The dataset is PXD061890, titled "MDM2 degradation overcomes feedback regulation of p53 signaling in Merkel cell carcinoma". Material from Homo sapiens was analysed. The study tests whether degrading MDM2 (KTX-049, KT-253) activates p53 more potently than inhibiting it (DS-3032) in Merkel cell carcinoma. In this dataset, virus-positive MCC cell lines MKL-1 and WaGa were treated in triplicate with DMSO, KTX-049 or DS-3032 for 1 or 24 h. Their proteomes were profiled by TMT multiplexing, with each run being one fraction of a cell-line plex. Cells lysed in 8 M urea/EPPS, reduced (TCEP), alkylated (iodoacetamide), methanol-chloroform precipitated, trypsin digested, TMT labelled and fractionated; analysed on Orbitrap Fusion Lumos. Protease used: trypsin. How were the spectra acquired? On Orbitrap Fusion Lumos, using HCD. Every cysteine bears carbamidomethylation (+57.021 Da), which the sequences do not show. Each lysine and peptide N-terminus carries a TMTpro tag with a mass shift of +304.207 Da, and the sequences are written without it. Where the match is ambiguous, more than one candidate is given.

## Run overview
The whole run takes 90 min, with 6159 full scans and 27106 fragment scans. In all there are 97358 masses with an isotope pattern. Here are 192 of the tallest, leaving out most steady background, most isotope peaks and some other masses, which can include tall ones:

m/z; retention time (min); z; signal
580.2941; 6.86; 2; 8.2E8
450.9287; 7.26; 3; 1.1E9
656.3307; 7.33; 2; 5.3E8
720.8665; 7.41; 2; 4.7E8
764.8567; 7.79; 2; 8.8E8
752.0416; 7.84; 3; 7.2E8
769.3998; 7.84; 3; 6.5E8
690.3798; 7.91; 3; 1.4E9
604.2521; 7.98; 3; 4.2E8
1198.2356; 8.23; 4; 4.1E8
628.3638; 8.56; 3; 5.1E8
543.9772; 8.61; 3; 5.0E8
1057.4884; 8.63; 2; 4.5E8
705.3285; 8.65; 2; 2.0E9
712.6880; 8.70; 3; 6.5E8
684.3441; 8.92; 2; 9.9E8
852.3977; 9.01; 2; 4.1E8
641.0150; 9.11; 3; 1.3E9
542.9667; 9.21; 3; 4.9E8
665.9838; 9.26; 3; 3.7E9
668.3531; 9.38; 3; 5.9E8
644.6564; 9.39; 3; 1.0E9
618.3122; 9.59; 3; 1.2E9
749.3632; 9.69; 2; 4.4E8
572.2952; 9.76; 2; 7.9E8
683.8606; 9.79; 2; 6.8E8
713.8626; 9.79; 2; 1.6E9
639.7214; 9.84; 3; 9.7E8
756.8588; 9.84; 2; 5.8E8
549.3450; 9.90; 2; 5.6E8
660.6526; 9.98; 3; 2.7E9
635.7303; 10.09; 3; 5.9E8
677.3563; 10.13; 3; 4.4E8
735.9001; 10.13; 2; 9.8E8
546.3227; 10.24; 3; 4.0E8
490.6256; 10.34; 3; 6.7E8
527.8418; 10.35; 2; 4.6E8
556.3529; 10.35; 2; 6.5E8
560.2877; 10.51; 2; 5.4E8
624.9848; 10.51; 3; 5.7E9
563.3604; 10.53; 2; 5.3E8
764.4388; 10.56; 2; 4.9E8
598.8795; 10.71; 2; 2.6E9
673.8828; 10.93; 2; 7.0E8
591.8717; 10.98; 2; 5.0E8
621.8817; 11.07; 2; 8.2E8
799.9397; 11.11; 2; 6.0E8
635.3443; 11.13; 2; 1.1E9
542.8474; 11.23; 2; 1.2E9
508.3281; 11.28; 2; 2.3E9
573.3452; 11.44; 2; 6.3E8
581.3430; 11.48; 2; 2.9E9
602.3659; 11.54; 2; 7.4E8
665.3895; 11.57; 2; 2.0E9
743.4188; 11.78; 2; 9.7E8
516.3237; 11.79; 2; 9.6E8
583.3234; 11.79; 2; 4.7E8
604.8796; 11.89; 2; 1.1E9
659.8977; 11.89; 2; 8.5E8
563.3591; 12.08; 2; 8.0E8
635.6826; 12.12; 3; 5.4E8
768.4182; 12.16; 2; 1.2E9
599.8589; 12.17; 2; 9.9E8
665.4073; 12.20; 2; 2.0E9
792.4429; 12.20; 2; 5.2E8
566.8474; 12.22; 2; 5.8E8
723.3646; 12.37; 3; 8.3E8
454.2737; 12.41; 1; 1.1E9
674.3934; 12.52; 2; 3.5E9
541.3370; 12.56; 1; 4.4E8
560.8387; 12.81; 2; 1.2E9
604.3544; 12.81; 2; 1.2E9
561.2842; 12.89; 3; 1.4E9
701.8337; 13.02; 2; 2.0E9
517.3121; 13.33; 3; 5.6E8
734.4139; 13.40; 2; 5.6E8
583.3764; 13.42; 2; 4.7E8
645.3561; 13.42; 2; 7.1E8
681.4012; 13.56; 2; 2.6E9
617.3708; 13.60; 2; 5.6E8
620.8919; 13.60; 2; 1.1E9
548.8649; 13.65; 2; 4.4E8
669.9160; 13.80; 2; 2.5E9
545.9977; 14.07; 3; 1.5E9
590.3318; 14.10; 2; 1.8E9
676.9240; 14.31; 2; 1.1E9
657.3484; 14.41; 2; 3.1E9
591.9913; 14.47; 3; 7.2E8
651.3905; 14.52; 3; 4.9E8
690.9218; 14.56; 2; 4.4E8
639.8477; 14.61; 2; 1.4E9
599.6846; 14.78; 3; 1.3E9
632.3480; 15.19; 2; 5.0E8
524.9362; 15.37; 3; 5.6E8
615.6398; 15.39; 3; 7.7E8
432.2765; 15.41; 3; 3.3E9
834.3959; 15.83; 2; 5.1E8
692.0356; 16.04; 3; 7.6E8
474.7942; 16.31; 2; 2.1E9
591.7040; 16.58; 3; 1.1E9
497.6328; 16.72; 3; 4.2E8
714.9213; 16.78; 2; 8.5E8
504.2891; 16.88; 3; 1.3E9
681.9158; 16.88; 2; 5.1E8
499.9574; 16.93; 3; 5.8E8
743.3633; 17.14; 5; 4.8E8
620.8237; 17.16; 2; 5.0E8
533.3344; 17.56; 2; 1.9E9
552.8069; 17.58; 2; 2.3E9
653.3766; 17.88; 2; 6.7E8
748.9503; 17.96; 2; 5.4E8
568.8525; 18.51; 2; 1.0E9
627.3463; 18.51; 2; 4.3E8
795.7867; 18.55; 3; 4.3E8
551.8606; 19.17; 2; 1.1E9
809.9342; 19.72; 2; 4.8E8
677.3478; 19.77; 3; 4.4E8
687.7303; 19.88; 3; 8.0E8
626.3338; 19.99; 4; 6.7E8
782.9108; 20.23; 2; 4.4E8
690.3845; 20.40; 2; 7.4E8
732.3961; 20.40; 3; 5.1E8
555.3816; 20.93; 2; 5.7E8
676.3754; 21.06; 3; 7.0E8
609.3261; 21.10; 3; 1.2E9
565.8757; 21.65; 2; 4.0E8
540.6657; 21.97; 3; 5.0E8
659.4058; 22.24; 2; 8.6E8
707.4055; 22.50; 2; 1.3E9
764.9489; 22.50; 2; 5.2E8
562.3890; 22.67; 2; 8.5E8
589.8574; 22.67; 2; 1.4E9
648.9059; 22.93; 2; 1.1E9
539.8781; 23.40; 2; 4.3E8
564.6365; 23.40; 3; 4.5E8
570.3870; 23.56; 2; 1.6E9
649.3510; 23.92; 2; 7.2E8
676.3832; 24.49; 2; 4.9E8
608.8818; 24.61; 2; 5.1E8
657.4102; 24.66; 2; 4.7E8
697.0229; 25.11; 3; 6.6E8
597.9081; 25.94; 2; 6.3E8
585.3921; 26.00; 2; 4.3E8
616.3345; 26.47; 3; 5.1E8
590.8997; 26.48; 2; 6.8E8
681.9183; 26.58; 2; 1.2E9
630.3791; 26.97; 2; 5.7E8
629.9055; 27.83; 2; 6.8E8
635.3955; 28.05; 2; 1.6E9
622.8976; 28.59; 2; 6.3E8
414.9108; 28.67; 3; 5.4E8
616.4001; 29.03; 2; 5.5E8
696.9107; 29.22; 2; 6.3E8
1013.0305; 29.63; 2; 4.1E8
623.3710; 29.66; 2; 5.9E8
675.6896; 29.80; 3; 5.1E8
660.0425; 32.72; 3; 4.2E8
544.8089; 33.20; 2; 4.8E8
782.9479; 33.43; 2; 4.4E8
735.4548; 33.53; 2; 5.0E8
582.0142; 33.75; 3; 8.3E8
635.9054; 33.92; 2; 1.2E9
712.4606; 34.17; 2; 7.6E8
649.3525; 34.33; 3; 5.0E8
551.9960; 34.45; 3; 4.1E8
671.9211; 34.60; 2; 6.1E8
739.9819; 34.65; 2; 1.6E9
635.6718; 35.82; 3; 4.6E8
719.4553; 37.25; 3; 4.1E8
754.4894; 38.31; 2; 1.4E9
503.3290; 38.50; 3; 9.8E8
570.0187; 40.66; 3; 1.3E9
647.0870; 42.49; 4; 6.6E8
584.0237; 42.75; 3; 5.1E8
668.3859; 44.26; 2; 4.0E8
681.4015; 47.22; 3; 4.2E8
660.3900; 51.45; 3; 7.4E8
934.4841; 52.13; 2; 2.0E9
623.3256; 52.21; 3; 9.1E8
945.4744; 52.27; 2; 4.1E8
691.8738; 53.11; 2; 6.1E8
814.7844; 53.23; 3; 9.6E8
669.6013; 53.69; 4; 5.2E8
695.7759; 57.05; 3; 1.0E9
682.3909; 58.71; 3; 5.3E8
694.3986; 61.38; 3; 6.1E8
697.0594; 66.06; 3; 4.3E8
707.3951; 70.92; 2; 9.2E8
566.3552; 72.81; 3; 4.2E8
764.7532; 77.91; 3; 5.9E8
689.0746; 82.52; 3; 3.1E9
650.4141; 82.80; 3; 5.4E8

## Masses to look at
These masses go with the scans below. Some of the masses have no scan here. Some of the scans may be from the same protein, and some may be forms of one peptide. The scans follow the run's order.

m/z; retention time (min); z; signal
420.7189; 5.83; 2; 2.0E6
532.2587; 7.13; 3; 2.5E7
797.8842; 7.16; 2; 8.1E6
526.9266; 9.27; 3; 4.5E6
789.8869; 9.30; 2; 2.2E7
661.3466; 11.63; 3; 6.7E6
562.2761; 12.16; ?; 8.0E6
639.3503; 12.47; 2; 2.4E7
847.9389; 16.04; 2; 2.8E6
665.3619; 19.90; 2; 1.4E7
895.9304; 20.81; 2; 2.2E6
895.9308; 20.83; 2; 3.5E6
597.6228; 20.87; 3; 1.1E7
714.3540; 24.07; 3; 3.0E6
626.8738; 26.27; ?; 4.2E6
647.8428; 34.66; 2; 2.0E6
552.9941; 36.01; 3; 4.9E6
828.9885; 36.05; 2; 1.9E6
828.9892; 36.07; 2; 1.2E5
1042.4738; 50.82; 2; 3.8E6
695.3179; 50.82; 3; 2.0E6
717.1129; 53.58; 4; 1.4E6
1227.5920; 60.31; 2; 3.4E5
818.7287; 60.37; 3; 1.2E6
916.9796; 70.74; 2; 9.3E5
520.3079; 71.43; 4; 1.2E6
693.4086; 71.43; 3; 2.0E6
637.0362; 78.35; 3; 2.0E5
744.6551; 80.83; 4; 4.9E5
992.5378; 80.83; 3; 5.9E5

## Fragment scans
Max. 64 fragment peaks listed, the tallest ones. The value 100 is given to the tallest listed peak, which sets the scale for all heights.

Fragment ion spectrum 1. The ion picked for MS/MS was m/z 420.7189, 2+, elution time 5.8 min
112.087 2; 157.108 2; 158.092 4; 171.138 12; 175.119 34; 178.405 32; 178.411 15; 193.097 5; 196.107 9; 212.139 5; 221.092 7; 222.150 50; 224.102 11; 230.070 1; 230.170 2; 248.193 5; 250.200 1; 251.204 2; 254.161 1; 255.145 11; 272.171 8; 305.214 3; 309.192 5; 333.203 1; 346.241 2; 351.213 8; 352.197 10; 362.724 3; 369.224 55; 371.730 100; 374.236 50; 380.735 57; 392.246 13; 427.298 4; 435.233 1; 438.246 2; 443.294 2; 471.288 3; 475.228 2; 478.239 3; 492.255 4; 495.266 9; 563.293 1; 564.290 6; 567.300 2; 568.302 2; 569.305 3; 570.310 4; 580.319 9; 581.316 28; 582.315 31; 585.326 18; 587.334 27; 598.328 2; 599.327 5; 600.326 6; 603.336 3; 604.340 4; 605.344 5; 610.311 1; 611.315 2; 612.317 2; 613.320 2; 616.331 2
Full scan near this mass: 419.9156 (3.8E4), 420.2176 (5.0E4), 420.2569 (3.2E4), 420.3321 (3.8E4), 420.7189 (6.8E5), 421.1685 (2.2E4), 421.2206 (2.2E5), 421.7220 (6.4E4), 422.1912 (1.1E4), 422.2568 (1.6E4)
Candidate: unidentified

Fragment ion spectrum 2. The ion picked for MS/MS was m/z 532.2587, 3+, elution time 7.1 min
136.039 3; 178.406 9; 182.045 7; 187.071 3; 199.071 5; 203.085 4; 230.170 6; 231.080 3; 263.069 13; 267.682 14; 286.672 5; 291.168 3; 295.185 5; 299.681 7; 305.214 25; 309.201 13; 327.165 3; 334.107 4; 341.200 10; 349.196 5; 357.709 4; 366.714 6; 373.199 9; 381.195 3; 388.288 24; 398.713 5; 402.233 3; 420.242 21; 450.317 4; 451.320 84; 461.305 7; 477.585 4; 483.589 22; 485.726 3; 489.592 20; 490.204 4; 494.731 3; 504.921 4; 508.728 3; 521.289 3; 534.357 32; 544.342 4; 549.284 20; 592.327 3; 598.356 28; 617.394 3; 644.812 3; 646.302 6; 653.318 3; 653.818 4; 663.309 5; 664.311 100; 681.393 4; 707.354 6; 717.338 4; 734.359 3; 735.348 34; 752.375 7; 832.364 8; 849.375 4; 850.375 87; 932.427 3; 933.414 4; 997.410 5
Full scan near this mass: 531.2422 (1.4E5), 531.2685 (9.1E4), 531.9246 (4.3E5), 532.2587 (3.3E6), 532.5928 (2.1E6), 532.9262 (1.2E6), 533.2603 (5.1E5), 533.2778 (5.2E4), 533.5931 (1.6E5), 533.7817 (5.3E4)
Candidate: DEDADM[+15.9949]M[+15.9949]K (99%)
Protein: Splicing factor C9orf78 (C9orf78, Q9NZ63)
Interpreted peaks:
187.071 int. DA
263.069 int. DM[+15.9949]
267.682 y2-64(2+)
291.168 y2-17(2+)
299.681 y2(2+)
305.214 intact tag
334.107 int. ADM[+15.9949]
341.200 y3-64(2+)
373.199 y3(2+)
420.242 b1
451.320 y1
521.289 a2
534.357 y2-64
549.284 b2
598.356 y2
646.302 b3-18
664.311 b3
681.393 y3-64
707.354 a4
717.338 b4-18
735.348 b4
832.364 b5-18
850.375 b5
933.414 b6-64
997.410 b6

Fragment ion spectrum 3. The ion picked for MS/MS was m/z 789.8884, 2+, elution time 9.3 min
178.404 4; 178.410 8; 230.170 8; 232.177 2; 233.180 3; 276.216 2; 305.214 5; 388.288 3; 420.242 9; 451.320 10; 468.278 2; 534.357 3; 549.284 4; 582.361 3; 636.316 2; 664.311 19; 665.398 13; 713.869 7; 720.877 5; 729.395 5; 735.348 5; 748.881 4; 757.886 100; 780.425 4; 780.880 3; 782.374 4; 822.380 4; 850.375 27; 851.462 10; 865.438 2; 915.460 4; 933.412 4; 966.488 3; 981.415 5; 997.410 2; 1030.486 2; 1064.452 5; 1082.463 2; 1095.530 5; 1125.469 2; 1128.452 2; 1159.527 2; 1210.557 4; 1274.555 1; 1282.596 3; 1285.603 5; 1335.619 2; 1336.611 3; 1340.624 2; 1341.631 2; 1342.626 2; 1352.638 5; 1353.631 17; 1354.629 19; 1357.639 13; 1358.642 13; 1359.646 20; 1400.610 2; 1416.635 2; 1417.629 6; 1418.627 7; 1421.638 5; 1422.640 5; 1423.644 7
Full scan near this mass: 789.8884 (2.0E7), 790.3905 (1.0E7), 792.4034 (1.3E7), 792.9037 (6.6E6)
Compared with scan 2, this peptide measures about 15.99 Da lighter. Recurring here: scan 2's b1, b2, b3, b4, b5, b6 and y1. Moved by the same mass: scan 2's y2 to 582.361.
Candidate: DEDADM[+15.9949]MK (95%); or DEDADMM[+15.9949]K (5%)
Same sequence; the site is what is uncertain.
Protein: Splicing factor C9orf78 (C9orf78, Q9NZ63)
Interpreted peaks (first sequence):
305.214 intact tag
420.242 b1
451.320 y1
549.284 b2
582.361 y2
636.316 a3
664.311 b3
665.398 y3-64
729.395 y3
735.348 b4
757.886 p-64(2+)
780.425 y4-64
780.880 p-18(2+)
822.380 a5
850.375 b5
851.462 y5-64
915.460 y5
933.412 b6-64
966.488 y6-64
997.410 b6
1030.486 y6
1064.452 b7-64
1095.530 y7-64
1128.452 b7
1159.527 y7

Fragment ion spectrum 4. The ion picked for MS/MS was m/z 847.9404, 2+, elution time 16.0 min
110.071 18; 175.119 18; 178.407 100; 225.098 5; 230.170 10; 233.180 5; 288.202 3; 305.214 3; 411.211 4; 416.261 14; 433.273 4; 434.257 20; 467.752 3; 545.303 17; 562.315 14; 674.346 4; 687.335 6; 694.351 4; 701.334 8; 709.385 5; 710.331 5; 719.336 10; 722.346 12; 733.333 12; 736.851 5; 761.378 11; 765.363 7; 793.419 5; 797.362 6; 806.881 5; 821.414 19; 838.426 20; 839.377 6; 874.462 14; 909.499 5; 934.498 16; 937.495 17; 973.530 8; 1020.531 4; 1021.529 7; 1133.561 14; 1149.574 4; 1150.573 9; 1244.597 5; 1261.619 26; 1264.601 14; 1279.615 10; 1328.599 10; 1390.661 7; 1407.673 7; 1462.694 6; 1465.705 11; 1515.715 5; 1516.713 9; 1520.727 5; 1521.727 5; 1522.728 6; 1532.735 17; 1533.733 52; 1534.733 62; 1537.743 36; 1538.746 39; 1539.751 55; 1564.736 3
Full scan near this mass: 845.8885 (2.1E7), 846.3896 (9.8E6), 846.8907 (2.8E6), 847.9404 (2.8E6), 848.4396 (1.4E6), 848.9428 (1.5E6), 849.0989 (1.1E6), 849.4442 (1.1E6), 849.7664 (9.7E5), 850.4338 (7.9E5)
Candidate: EQCVLSEEQIR (99%)
Protein: Oxysterols receptor LXR-beta (NR1H2, P55055)
Interpreted peaks:
175.119 y1
288.202 y2
305.214 intact tag
416.261 y3
434.257 b1
545.303 y4
562.315 b2
674.346 y5
694.351 a3
722.346 b3
761.378 y6
793.419 a4
821.414 b4
874.462 y7
934.498 b5
973.530 y8
1021.529 b6
1133.561 y9
1150.573 b7
1244.597 y10-17
1261.619 y10
1279.615 b8
1407.673 b9

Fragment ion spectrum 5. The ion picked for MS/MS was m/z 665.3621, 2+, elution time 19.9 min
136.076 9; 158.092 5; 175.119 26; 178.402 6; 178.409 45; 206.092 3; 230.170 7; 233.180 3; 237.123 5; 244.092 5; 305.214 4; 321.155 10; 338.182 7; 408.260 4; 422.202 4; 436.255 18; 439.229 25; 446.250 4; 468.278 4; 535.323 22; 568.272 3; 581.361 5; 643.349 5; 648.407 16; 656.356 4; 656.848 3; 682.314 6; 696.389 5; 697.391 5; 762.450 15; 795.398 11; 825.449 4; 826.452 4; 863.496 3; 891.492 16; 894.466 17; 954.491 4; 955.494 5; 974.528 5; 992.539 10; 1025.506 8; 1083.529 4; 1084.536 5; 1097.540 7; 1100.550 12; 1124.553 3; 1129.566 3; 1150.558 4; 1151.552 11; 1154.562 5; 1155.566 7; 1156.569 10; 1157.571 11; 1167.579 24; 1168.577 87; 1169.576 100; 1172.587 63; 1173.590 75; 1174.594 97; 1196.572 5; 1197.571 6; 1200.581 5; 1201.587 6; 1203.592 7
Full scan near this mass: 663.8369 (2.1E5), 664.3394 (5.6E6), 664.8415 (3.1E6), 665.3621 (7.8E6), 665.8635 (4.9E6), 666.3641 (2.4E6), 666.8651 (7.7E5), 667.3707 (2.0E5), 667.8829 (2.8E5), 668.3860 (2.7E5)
Candidate: MVLNETYR (99%)
Protein: CCR4-NOT transcription complex subunit 1 (CNOT1, A5YKK6)
Interpreted peaks:
136.076 imm Y
158.092 y1-17
175.119 y1
305.214 intact tag
321.155 y2-17
338.182 y2
408.260 a1
422.202 y3-17
436.255 b1
439.229 y3
535.323 b2
568.272 y4
648.407 b3
656.356 p-18(2+)
656.848 p-17(2+)
682.314 y5
762.450 b4
795.398 y6
863.496 a5
891.492 b5
894.466 y7
974.528 b6-18
992.539 b6

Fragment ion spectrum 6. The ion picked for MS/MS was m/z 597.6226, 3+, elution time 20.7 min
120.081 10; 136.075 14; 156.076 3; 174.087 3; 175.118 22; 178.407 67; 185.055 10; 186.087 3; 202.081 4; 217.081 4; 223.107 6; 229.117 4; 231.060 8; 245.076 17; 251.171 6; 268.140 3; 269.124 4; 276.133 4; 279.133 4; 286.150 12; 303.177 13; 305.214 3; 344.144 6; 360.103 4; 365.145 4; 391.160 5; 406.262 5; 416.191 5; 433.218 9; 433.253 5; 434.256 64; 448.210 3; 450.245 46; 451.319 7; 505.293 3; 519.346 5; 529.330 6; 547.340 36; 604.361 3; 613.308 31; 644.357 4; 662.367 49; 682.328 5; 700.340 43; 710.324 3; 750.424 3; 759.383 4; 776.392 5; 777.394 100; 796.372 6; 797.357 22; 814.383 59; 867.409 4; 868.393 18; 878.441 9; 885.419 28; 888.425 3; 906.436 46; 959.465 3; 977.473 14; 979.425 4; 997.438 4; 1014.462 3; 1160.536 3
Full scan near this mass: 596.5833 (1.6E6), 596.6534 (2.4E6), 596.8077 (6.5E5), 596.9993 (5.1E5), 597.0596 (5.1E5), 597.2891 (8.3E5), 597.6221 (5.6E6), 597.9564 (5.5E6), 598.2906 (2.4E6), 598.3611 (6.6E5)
Candidate: EIDDEANSYFQR (99%)
Protein: CCR4-NOT transcription complex subunit 1 (CNOT1, A5YKK6)
Interpreted peaks:
120.081 imm F
136.075 imm Y
174.087 int. NS-28
175.118 y1
186.087 int. AN
202.081 int. NS
217.081 int. DE-28
229.117 int. ID
231.060 int. DD
245.076 int. DE
276.133 int. FQ
286.150 y2-17
303.177 y2
305.214 intact tag
344.144 int. IDD
360.103 int. DDE
365.145 int. NSY
406.262 a1
433.218 y3-17
434.256 b1
450.245 y3
519.346 a2
529.330 b2-18
547.340 b2
613.308 y4
644.357 b3-18
662.367 b3
682.328 y5-18
700.340 y5
759.383 b4-18
777.394 b4
796.372 y6-18
797.357 y6-17
814.383 y6
867.409 y7-18
868.393 y7-17
878.441 a5
885.419 y7
888.425 b5-18
906.436 b5
959.465 b6-18
977.473 b6
997.438 y8-17
1014.462 y8
1160.536 b8-18

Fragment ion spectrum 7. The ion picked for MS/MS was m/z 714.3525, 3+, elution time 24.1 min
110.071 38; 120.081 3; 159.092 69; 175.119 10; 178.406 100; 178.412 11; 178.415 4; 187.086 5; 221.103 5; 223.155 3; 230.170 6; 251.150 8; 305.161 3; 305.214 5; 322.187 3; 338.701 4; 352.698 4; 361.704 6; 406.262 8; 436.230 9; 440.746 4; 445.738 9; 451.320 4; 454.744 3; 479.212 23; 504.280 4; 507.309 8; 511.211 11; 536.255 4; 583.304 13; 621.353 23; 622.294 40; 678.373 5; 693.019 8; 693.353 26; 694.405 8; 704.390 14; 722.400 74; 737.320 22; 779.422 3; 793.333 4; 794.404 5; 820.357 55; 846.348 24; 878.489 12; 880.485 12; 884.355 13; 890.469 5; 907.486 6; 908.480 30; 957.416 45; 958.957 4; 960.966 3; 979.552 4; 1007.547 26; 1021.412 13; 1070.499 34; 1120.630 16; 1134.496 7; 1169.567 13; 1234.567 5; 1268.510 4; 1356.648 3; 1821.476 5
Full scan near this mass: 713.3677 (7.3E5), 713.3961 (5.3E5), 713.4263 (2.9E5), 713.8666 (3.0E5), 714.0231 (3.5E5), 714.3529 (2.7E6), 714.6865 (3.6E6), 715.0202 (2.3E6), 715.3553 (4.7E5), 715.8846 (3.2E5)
Candidate: TTNTWVLHM[+15.9949]DGENFR (99%)
Protein: Fas apoptotic inhibitory molecule 1 (FAIM, Q9NVQ4)
Interpreted peaks:
110.071 imm H
120.081 imm F
159.092 imm W
175.119 y1
223.155 int. LH-28
251.150 int. LH
305.161 y2-17
305.214 intact tag
322.187 y2
406.262 b1
436.230 y3
479.212 y8-64(2+)
507.309 b2
511.211 y8(2+)
621.353 b3
622.294 y5
693.019 p-64(3+)
694.405 a4
704.390 b4-18
722.400 b4
737.320 y6
820.357 y7-64
880.485 a5
884.355 y7
890.469 b5-18
908.480 b5
957.416 y8-64
979.552 a6
1007.547 b6
1021.412 y8
1070.499 y9-64
1120.630 b7
1134.496 y9
1169.567 y10-64

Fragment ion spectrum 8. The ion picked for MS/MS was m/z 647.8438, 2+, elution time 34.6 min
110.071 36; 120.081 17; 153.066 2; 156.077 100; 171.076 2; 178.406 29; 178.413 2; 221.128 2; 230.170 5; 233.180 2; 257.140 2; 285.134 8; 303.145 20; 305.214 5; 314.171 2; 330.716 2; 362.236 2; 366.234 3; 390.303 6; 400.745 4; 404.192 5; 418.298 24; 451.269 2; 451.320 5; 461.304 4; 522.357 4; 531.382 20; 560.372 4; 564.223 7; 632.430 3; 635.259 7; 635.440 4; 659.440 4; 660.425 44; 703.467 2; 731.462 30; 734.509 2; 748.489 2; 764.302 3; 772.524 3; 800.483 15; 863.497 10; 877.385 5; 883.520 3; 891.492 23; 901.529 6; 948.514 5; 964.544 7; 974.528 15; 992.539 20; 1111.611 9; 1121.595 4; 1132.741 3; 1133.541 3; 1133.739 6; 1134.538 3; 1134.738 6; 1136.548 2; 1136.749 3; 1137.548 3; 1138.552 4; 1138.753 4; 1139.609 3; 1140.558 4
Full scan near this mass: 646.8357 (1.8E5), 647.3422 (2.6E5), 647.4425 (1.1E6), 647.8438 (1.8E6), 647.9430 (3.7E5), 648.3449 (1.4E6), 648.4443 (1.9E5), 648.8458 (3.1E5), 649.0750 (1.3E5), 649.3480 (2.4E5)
Candidate: LLEACTFH (99%)
Protein: Serotransferrin (TF, Q29443, Bos taurus), a common contaminant
Interpreted peaks:
110.071 imm H
120.081 imm F
156.077 y1
285.134 y2-18
303.145 y2
305.214 intact tag
314.171 int. LEA
390.303 a1
404.192 y3
418.298 b1
531.382 b2
564.223 y4
632.430 a3
635.259 y5
660.425 b3
703.467 a4
731.462 b4
764.302 y6
863.497 a5
877.385 y7
891.492 b5
964.544 a6
974.528 b6-18
992.539 b6
1111.611 a7
1121.595 b7-18
1139.609 b7

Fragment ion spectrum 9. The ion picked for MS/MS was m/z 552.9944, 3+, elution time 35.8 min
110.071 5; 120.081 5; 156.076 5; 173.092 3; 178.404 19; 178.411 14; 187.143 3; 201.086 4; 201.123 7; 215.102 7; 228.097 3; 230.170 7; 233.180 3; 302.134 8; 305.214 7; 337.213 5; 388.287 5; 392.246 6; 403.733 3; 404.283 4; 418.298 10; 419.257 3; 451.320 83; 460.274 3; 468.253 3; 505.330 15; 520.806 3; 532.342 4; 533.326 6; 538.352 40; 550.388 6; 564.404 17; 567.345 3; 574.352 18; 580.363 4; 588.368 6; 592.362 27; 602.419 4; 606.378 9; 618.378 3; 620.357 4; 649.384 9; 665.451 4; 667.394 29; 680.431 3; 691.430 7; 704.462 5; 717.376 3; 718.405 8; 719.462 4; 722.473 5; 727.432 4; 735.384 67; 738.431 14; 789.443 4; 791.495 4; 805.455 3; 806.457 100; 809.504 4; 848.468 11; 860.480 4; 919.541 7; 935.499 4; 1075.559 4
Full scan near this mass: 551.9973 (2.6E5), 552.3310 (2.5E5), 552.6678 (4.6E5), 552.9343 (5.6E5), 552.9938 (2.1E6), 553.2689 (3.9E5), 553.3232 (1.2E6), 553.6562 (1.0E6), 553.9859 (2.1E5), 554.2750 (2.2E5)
Candidate: SISVDLAESK (99%)
Protein: Kinetochore-associated protein DSN1 homolog (DSN1, Q9H410)
Interpreted peaks:
173.092 int. AE-28
201.086 int. AE
201.123 int. IS
215.102 int. VD
302.134 int. SVD
305.214 intact tag
392.246 b1
451.320 y1
505.330 b2
538.352 y2
574.352 b3-18
592.362 b3
649.384 y3-18
667.394 y3
691.430 b4
738.431 y4
806.457 b5
919.541 b6
Probable co-eluting peptide: NLADAAAFEK/3 at m/z 553.32, with b2 532.342, y2 580.363, b4 718.405, y3 727.432, b5 789.443, b6 860.480

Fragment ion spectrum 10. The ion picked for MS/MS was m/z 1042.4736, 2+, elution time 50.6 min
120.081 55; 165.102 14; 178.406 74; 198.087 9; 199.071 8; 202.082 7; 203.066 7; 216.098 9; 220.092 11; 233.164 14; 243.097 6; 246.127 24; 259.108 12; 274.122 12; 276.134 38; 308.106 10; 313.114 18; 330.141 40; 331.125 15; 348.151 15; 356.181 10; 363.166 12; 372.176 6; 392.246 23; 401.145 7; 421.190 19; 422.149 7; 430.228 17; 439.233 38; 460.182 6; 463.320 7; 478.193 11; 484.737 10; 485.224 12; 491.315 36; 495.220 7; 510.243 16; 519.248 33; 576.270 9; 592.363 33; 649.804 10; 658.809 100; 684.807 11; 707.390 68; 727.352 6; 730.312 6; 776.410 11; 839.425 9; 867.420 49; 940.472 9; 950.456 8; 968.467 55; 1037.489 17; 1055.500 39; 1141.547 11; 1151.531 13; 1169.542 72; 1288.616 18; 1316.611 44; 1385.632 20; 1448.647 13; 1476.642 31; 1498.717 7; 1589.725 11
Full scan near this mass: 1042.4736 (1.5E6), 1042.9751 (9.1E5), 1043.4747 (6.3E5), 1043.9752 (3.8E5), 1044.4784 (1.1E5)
Candidate: SVTDCTSNFCLFQSN (99%)
Protein: Serotransferrin (TF, Q29443, Bos taurus), a common contaminant
Interpreted peaks:
120.081 imm F
198.087 int. QS-18
202.082 y2-18
203.066 y2-17
216.098 int. QS
220.092 y2
246.127 int. CL-28
274.122 int. CL
276.134 int. FQ
308.106 int. FC
330.141 y3-18
331.125 y3-17
348.151 y3
363.166 int. FQS
392.246 b1
421.190 int. FCL
422.149 int. NFC
463.320 a2
478.193 y4-17
491.315 b2
495.220 y4
592.363 b3
707.390 b4
839.425 a5
867.420 b5
940.472 a6
950.456 b6-18
968.467 b6
1037.489 b7-18
1055.500 b7
1141.547 a8
1151.531 b8-18
1169.542 b8
1288.616 a9
1316.611 b9
1448.647 a10
1476.642 b10
1589.725 b11

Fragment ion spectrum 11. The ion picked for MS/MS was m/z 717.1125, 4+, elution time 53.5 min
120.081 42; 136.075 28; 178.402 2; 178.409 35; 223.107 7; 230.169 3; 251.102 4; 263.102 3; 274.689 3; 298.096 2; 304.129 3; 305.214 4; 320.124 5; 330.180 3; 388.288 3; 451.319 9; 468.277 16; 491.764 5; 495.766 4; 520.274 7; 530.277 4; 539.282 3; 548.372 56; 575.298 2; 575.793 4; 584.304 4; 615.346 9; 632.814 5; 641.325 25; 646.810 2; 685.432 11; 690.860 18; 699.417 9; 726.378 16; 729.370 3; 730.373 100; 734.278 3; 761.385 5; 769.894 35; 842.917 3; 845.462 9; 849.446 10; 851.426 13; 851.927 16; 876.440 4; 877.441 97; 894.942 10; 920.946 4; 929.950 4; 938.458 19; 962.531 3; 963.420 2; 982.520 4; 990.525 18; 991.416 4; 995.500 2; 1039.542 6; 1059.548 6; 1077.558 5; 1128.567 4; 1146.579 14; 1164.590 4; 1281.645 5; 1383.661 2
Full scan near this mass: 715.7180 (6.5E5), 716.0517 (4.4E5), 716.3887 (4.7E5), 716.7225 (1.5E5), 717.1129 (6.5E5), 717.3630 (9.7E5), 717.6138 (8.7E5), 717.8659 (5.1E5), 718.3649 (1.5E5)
Candidate: YFDFLSSYSAVNQGHCHPK (99%)
Protein: Ornithine aminotransferase, mitochondrial (OAT, P04181)
Interpreted peaks:
120.081 imm F
136.075 imm Y
223.107 int. SY-28
251.102 int. SY
263.102 int. FD
274.689 y2(2+)
298.096 int. HC
305.214 intact tag
451.319 y1
468.277 b1
491.764 y5(2+)
520.274 y6(2+)
548.372 y2
575.793 y7-17(2+)
584.304 y7(2+)
615.346 b2
632.814 y8-17(2+)
641.325 y8(2+)
685.432 y3
690.860 y9(2+)
726.378 y10(2+)
730.373 b3
761.385 y11-17(2+)
769.894 y11(2+)
842.917 y12-17(2+)
845.462 y4
849.446 a4
851.426 y12(2+)
851.927 y12(2+) 13C
877.441 b4
894.942 y13(2+)
929.950 y14-17(2+)
938.458 y14(2+)
962.531 a5
982.520 y5
990.525 b5
1039.542 y6
1059.548 b6-18
1077.558 b6
1146.579 b7-18
1164.590 b7
1281.645 y8

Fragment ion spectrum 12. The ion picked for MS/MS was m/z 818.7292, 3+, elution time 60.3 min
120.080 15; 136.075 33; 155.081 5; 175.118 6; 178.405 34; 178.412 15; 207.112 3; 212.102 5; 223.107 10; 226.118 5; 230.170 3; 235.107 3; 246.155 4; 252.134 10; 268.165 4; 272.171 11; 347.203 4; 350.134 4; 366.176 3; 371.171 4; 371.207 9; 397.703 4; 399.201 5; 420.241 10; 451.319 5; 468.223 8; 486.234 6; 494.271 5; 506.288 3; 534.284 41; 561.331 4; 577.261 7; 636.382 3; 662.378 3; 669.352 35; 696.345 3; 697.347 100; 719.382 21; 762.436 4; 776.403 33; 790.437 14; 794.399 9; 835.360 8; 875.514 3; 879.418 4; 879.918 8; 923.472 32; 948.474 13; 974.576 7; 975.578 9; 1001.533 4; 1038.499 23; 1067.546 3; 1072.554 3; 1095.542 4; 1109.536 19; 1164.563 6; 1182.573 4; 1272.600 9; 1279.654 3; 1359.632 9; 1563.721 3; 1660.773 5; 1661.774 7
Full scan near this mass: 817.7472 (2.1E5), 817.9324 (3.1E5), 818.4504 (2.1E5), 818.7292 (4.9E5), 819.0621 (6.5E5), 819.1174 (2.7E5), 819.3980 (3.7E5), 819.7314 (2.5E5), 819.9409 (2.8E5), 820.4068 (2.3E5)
Candidate: DNYPPGFSYADFGPQFTAR (99%)
Protein: Tissue alpha-L-fucosidase (FUCA1, P04066)
Interpreted peaks:
120.080 imm F
136.075 imm Y
155.081 int. PG
175.118 y1
207.112 int. FS-28
226.118 int. PQ
235.107 int. FS
246.155 y2
252.134 int. PPG
347.203 y3
350.134 int. YAD
399.201 int. PPGF
420.241 b1
486.234 int. PPGFS
494.271 y4
506.288 a2
534.284 b2
669.352 a3
697.347 b3
719.382 y6
776.403 y7
794.399 b4
879.418 y16(2+)
879.918 y16(2+) 13C
923.472 y8
948.474 b6
1038.499 y9
1067.546 a7
1095.542 b7
1109.536 y10
1164.563 b8-18
1182.573 b8
1272.600 y11
1359.632 y12
1563.721 y14
1660.773 y15
1661.774 y15 13C

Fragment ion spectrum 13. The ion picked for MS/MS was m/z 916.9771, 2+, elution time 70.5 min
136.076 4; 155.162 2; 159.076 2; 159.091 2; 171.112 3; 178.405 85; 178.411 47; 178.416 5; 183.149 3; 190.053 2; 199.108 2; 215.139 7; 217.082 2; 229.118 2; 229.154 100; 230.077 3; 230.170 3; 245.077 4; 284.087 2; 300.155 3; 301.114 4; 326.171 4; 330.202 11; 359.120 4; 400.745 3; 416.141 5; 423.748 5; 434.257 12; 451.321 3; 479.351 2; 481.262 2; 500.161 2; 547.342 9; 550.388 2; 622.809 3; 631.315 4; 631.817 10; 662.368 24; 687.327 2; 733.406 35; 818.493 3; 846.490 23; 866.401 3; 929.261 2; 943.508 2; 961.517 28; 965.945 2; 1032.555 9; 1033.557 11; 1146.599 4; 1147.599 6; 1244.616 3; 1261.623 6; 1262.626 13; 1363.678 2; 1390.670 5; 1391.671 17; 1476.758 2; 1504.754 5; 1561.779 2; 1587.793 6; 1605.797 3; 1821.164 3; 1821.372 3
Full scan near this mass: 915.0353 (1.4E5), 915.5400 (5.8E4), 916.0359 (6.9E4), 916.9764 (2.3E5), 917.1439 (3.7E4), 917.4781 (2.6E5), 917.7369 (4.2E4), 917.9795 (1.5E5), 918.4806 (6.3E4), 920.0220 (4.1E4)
Candidate: none found

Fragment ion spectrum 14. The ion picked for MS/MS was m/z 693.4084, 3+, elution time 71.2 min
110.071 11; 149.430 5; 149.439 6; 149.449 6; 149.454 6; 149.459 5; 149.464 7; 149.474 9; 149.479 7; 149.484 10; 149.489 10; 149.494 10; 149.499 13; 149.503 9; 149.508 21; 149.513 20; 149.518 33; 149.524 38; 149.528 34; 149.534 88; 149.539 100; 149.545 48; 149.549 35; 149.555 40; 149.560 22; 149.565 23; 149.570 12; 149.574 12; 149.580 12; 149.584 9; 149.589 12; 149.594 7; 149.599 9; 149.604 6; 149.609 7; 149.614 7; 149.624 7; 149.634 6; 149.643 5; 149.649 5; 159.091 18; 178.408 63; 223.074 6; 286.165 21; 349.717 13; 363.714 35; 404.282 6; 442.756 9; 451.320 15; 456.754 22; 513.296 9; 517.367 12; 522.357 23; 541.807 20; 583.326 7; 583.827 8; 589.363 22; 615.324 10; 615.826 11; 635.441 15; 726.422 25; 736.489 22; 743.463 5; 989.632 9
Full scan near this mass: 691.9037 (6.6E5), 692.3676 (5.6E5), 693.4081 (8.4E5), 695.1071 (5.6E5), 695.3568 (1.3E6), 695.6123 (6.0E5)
Candidate: NLGHWLGM[+15.9949]ITLAK (99%)
Protein: CCR4-NOT transcription complex subunit 1 (CNOT1, A5YKK6)
Interpreted peaks:
110.071 imm H
159.091 imm W
363.714 b4(2+)
451.320 y1
456.754 b5(2+)
513.296 b6(2+)
522.357 y2
541.807 b7(2+)
589.363 b3
615.324 b8(2+)
615.826 b8(2+) 13C
635.441 y3
726.422 b4
736.489 y4
989.632 y7-64

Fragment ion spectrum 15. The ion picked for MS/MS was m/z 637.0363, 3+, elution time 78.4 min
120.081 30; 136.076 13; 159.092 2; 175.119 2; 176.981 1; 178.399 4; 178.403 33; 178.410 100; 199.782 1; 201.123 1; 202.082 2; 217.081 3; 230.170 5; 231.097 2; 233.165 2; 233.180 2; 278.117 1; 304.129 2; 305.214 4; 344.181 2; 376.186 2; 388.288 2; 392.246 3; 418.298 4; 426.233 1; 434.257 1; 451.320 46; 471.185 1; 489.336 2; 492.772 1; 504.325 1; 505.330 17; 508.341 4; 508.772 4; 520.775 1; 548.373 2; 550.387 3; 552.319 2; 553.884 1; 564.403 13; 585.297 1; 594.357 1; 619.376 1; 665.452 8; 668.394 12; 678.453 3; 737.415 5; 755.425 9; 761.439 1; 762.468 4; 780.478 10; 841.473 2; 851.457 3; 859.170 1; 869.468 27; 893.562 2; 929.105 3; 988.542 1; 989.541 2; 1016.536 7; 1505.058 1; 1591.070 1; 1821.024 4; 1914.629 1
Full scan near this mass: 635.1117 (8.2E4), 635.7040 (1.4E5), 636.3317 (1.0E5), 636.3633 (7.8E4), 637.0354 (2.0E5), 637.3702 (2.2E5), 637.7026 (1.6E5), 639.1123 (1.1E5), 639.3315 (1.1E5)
Candidate: SLYSNFLDTLK (99%)
Protein: CCR4-NOT transcription complex subunit 1 (CNOT1, A5YKK6)
Interpreted peaks:
120.081 imm F
136.076 imm Y
202.082 int. SN
217.081 int. DT
305.214 intact tag
376.186 int. FLD
392.246 b1
451.320 y1
505.330 b2
564.403 y2
665.452 y3
668.394 b3
737.415 b4-18
755.425 b4
762.468 y4-18
780.478 y4
841.473 a5
851.457 b5-18
869.468 b5
893.562 y5
988.542 a6
1016.536 b6

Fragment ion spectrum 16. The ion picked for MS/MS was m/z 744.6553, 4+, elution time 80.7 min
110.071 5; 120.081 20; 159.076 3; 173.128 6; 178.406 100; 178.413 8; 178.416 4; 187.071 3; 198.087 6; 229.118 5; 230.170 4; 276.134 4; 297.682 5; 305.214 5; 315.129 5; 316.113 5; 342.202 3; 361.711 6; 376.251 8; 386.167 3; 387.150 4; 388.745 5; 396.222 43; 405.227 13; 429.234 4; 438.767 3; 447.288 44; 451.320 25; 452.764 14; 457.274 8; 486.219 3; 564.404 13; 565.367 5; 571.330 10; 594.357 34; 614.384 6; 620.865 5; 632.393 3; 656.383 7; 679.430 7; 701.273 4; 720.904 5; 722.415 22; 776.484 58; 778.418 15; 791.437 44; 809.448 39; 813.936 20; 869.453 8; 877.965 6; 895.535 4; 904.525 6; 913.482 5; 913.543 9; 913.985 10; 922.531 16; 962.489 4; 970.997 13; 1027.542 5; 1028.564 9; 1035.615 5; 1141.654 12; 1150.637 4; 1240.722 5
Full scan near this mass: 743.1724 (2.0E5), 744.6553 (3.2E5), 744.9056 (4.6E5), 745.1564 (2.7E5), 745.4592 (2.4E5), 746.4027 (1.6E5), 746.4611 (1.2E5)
Candidate: AAFQSLLDAQADEAVLDHPDLK (99%)
Protein: COMM domain-containing protein 3 (COMMD3, Q9UBI1)
Interpreted peaks:
110.071 imm H
120.081 imm F
159.076 int. DA-28
187.071 int. DA
229.118 int. LD
276.134 int. FQ
305.214 intact tag
315.129 int. DAQ
316.113 int. ADE
342.202 int. LLD
376.251 b1
386.167 int. DAQA
387.150 int. ADEA
388.745 y4(2+)
429.234 int. SLLD
447.288 b2
451.320 y1
457.274 y5(2+)
564.404 y2
571.330 y7(2+)
594.357 b3
620.865 y8(2+)
656.383 y9(2+)
679.430 y3
720.904 y10(2+)
722.415 b4
776.484 y4
778.418 y11(2+)
791.437 b5-18
809.448 b5
813.936 y12(2+)
869.453 y13-17(2+)
877.965 y13(2+)
895.535 y5-18
904.525 b6-18
913.482 y14(2+)
913.543 y5
913.985 y14(2+) 13C
922.531 b6
962.489 y15-17(2+)
970.997 y15(2+)
1027.542 y16(2+)
1028.564 y6
1035.615 b7
1141.654 y7
1150.637 b8
1240.722 y8

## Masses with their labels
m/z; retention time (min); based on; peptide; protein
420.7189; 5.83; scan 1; unknown; -
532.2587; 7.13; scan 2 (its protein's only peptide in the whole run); DEDADM[+15.9949]M[+15.9949]K; C9orf78 (rests on one peptide)
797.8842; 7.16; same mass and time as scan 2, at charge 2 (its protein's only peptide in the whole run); DEDADM[+15.9949]M[+15.9949]K; C9orf78 (rests on one peptide)
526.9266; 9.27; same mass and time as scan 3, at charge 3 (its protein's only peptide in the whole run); DEDADM[+15.9949]MK (site uncertain); C9orf78 (rests on one peptide)
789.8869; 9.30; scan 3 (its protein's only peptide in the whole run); DEDADM[+15.9949]MK (site uncertain); C9orf78 (rests on one peptide)
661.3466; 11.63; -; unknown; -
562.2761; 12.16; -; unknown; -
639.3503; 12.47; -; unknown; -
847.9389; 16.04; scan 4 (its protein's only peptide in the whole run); EQCVLSEEQIR; NR1H2 (rests on one peptide)
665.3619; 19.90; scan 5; MVLNETYR; CNOT1
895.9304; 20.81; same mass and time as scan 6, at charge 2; EIDDEANSYFQR; CNOT1
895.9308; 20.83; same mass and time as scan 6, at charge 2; EIDDEANSYFQR; CNOT1
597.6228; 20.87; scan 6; EIDDEANSYFQR; CNOT1
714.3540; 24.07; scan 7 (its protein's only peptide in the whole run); TTNTWVLHM[+15.9949]DGENFR; FAIM (rests on one peptide)
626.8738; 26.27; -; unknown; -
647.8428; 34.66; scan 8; LLEACTFH; TF of Bos taurus, a contaminant
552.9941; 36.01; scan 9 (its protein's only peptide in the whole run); SISVDLAESK; DSN1 (rests on one peptide)
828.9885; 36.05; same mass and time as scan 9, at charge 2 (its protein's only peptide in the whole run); SISVDLAESK; DSN1 (rests on one peptide)
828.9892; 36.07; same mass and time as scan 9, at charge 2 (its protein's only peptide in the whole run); SISVDLAESK; DSN1 (rests on one peptide)
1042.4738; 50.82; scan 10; SVTDCTSNFCLFQSN; TF of Bos taurus, a contaminant
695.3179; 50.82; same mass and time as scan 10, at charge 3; SVTDCTSNFCLFQSN; TF of Bos taurus, a contaminant
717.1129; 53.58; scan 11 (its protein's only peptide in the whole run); YFDFLSSYSAVNQGHCHPK; OAT (rests on one peptide)
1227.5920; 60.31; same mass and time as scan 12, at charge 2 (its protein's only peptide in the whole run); DNYPPGFSYADFGPQFTAR; FUCA1 (rests on one peptide)
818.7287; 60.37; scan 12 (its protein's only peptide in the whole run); DNYPPGFSYADFGPQFTAR; FUCA1 (rests on one peptide)
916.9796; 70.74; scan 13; unknown; -
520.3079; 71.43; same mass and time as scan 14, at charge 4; NLGHWLGM[+15.9949]ITLAK; CNOT1
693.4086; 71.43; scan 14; NLGHWLGM[+15.9949]ITLAK; CNOT1
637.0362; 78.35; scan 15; SLYSNFLDTLK; CNOT1
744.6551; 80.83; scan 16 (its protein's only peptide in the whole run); AAFQSLLDAQADEAVLDHPDLK; COMMD3 (rests on one peptide)
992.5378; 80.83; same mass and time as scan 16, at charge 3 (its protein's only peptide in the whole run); AAFQSLLDAQADEAVLDHPDLK; COMMD3 (rests on one peptide)

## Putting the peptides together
- Scans 5, 6, 14 and 15: 4 peptides of CCR4-NOT transcription complex subunit 1 (CNOT1, A5YKK6). These scans cover residues 843-854, 1147-1157, 1164-1171 and 1194-1206 of its 2376 residues.
- Scans 8 and 10: 2 peptides of Serotransferrin (TF, Q29443, Bos taurus), a common contaminant. These scans cover residues 637-651 and 695-702 of its 704 residues.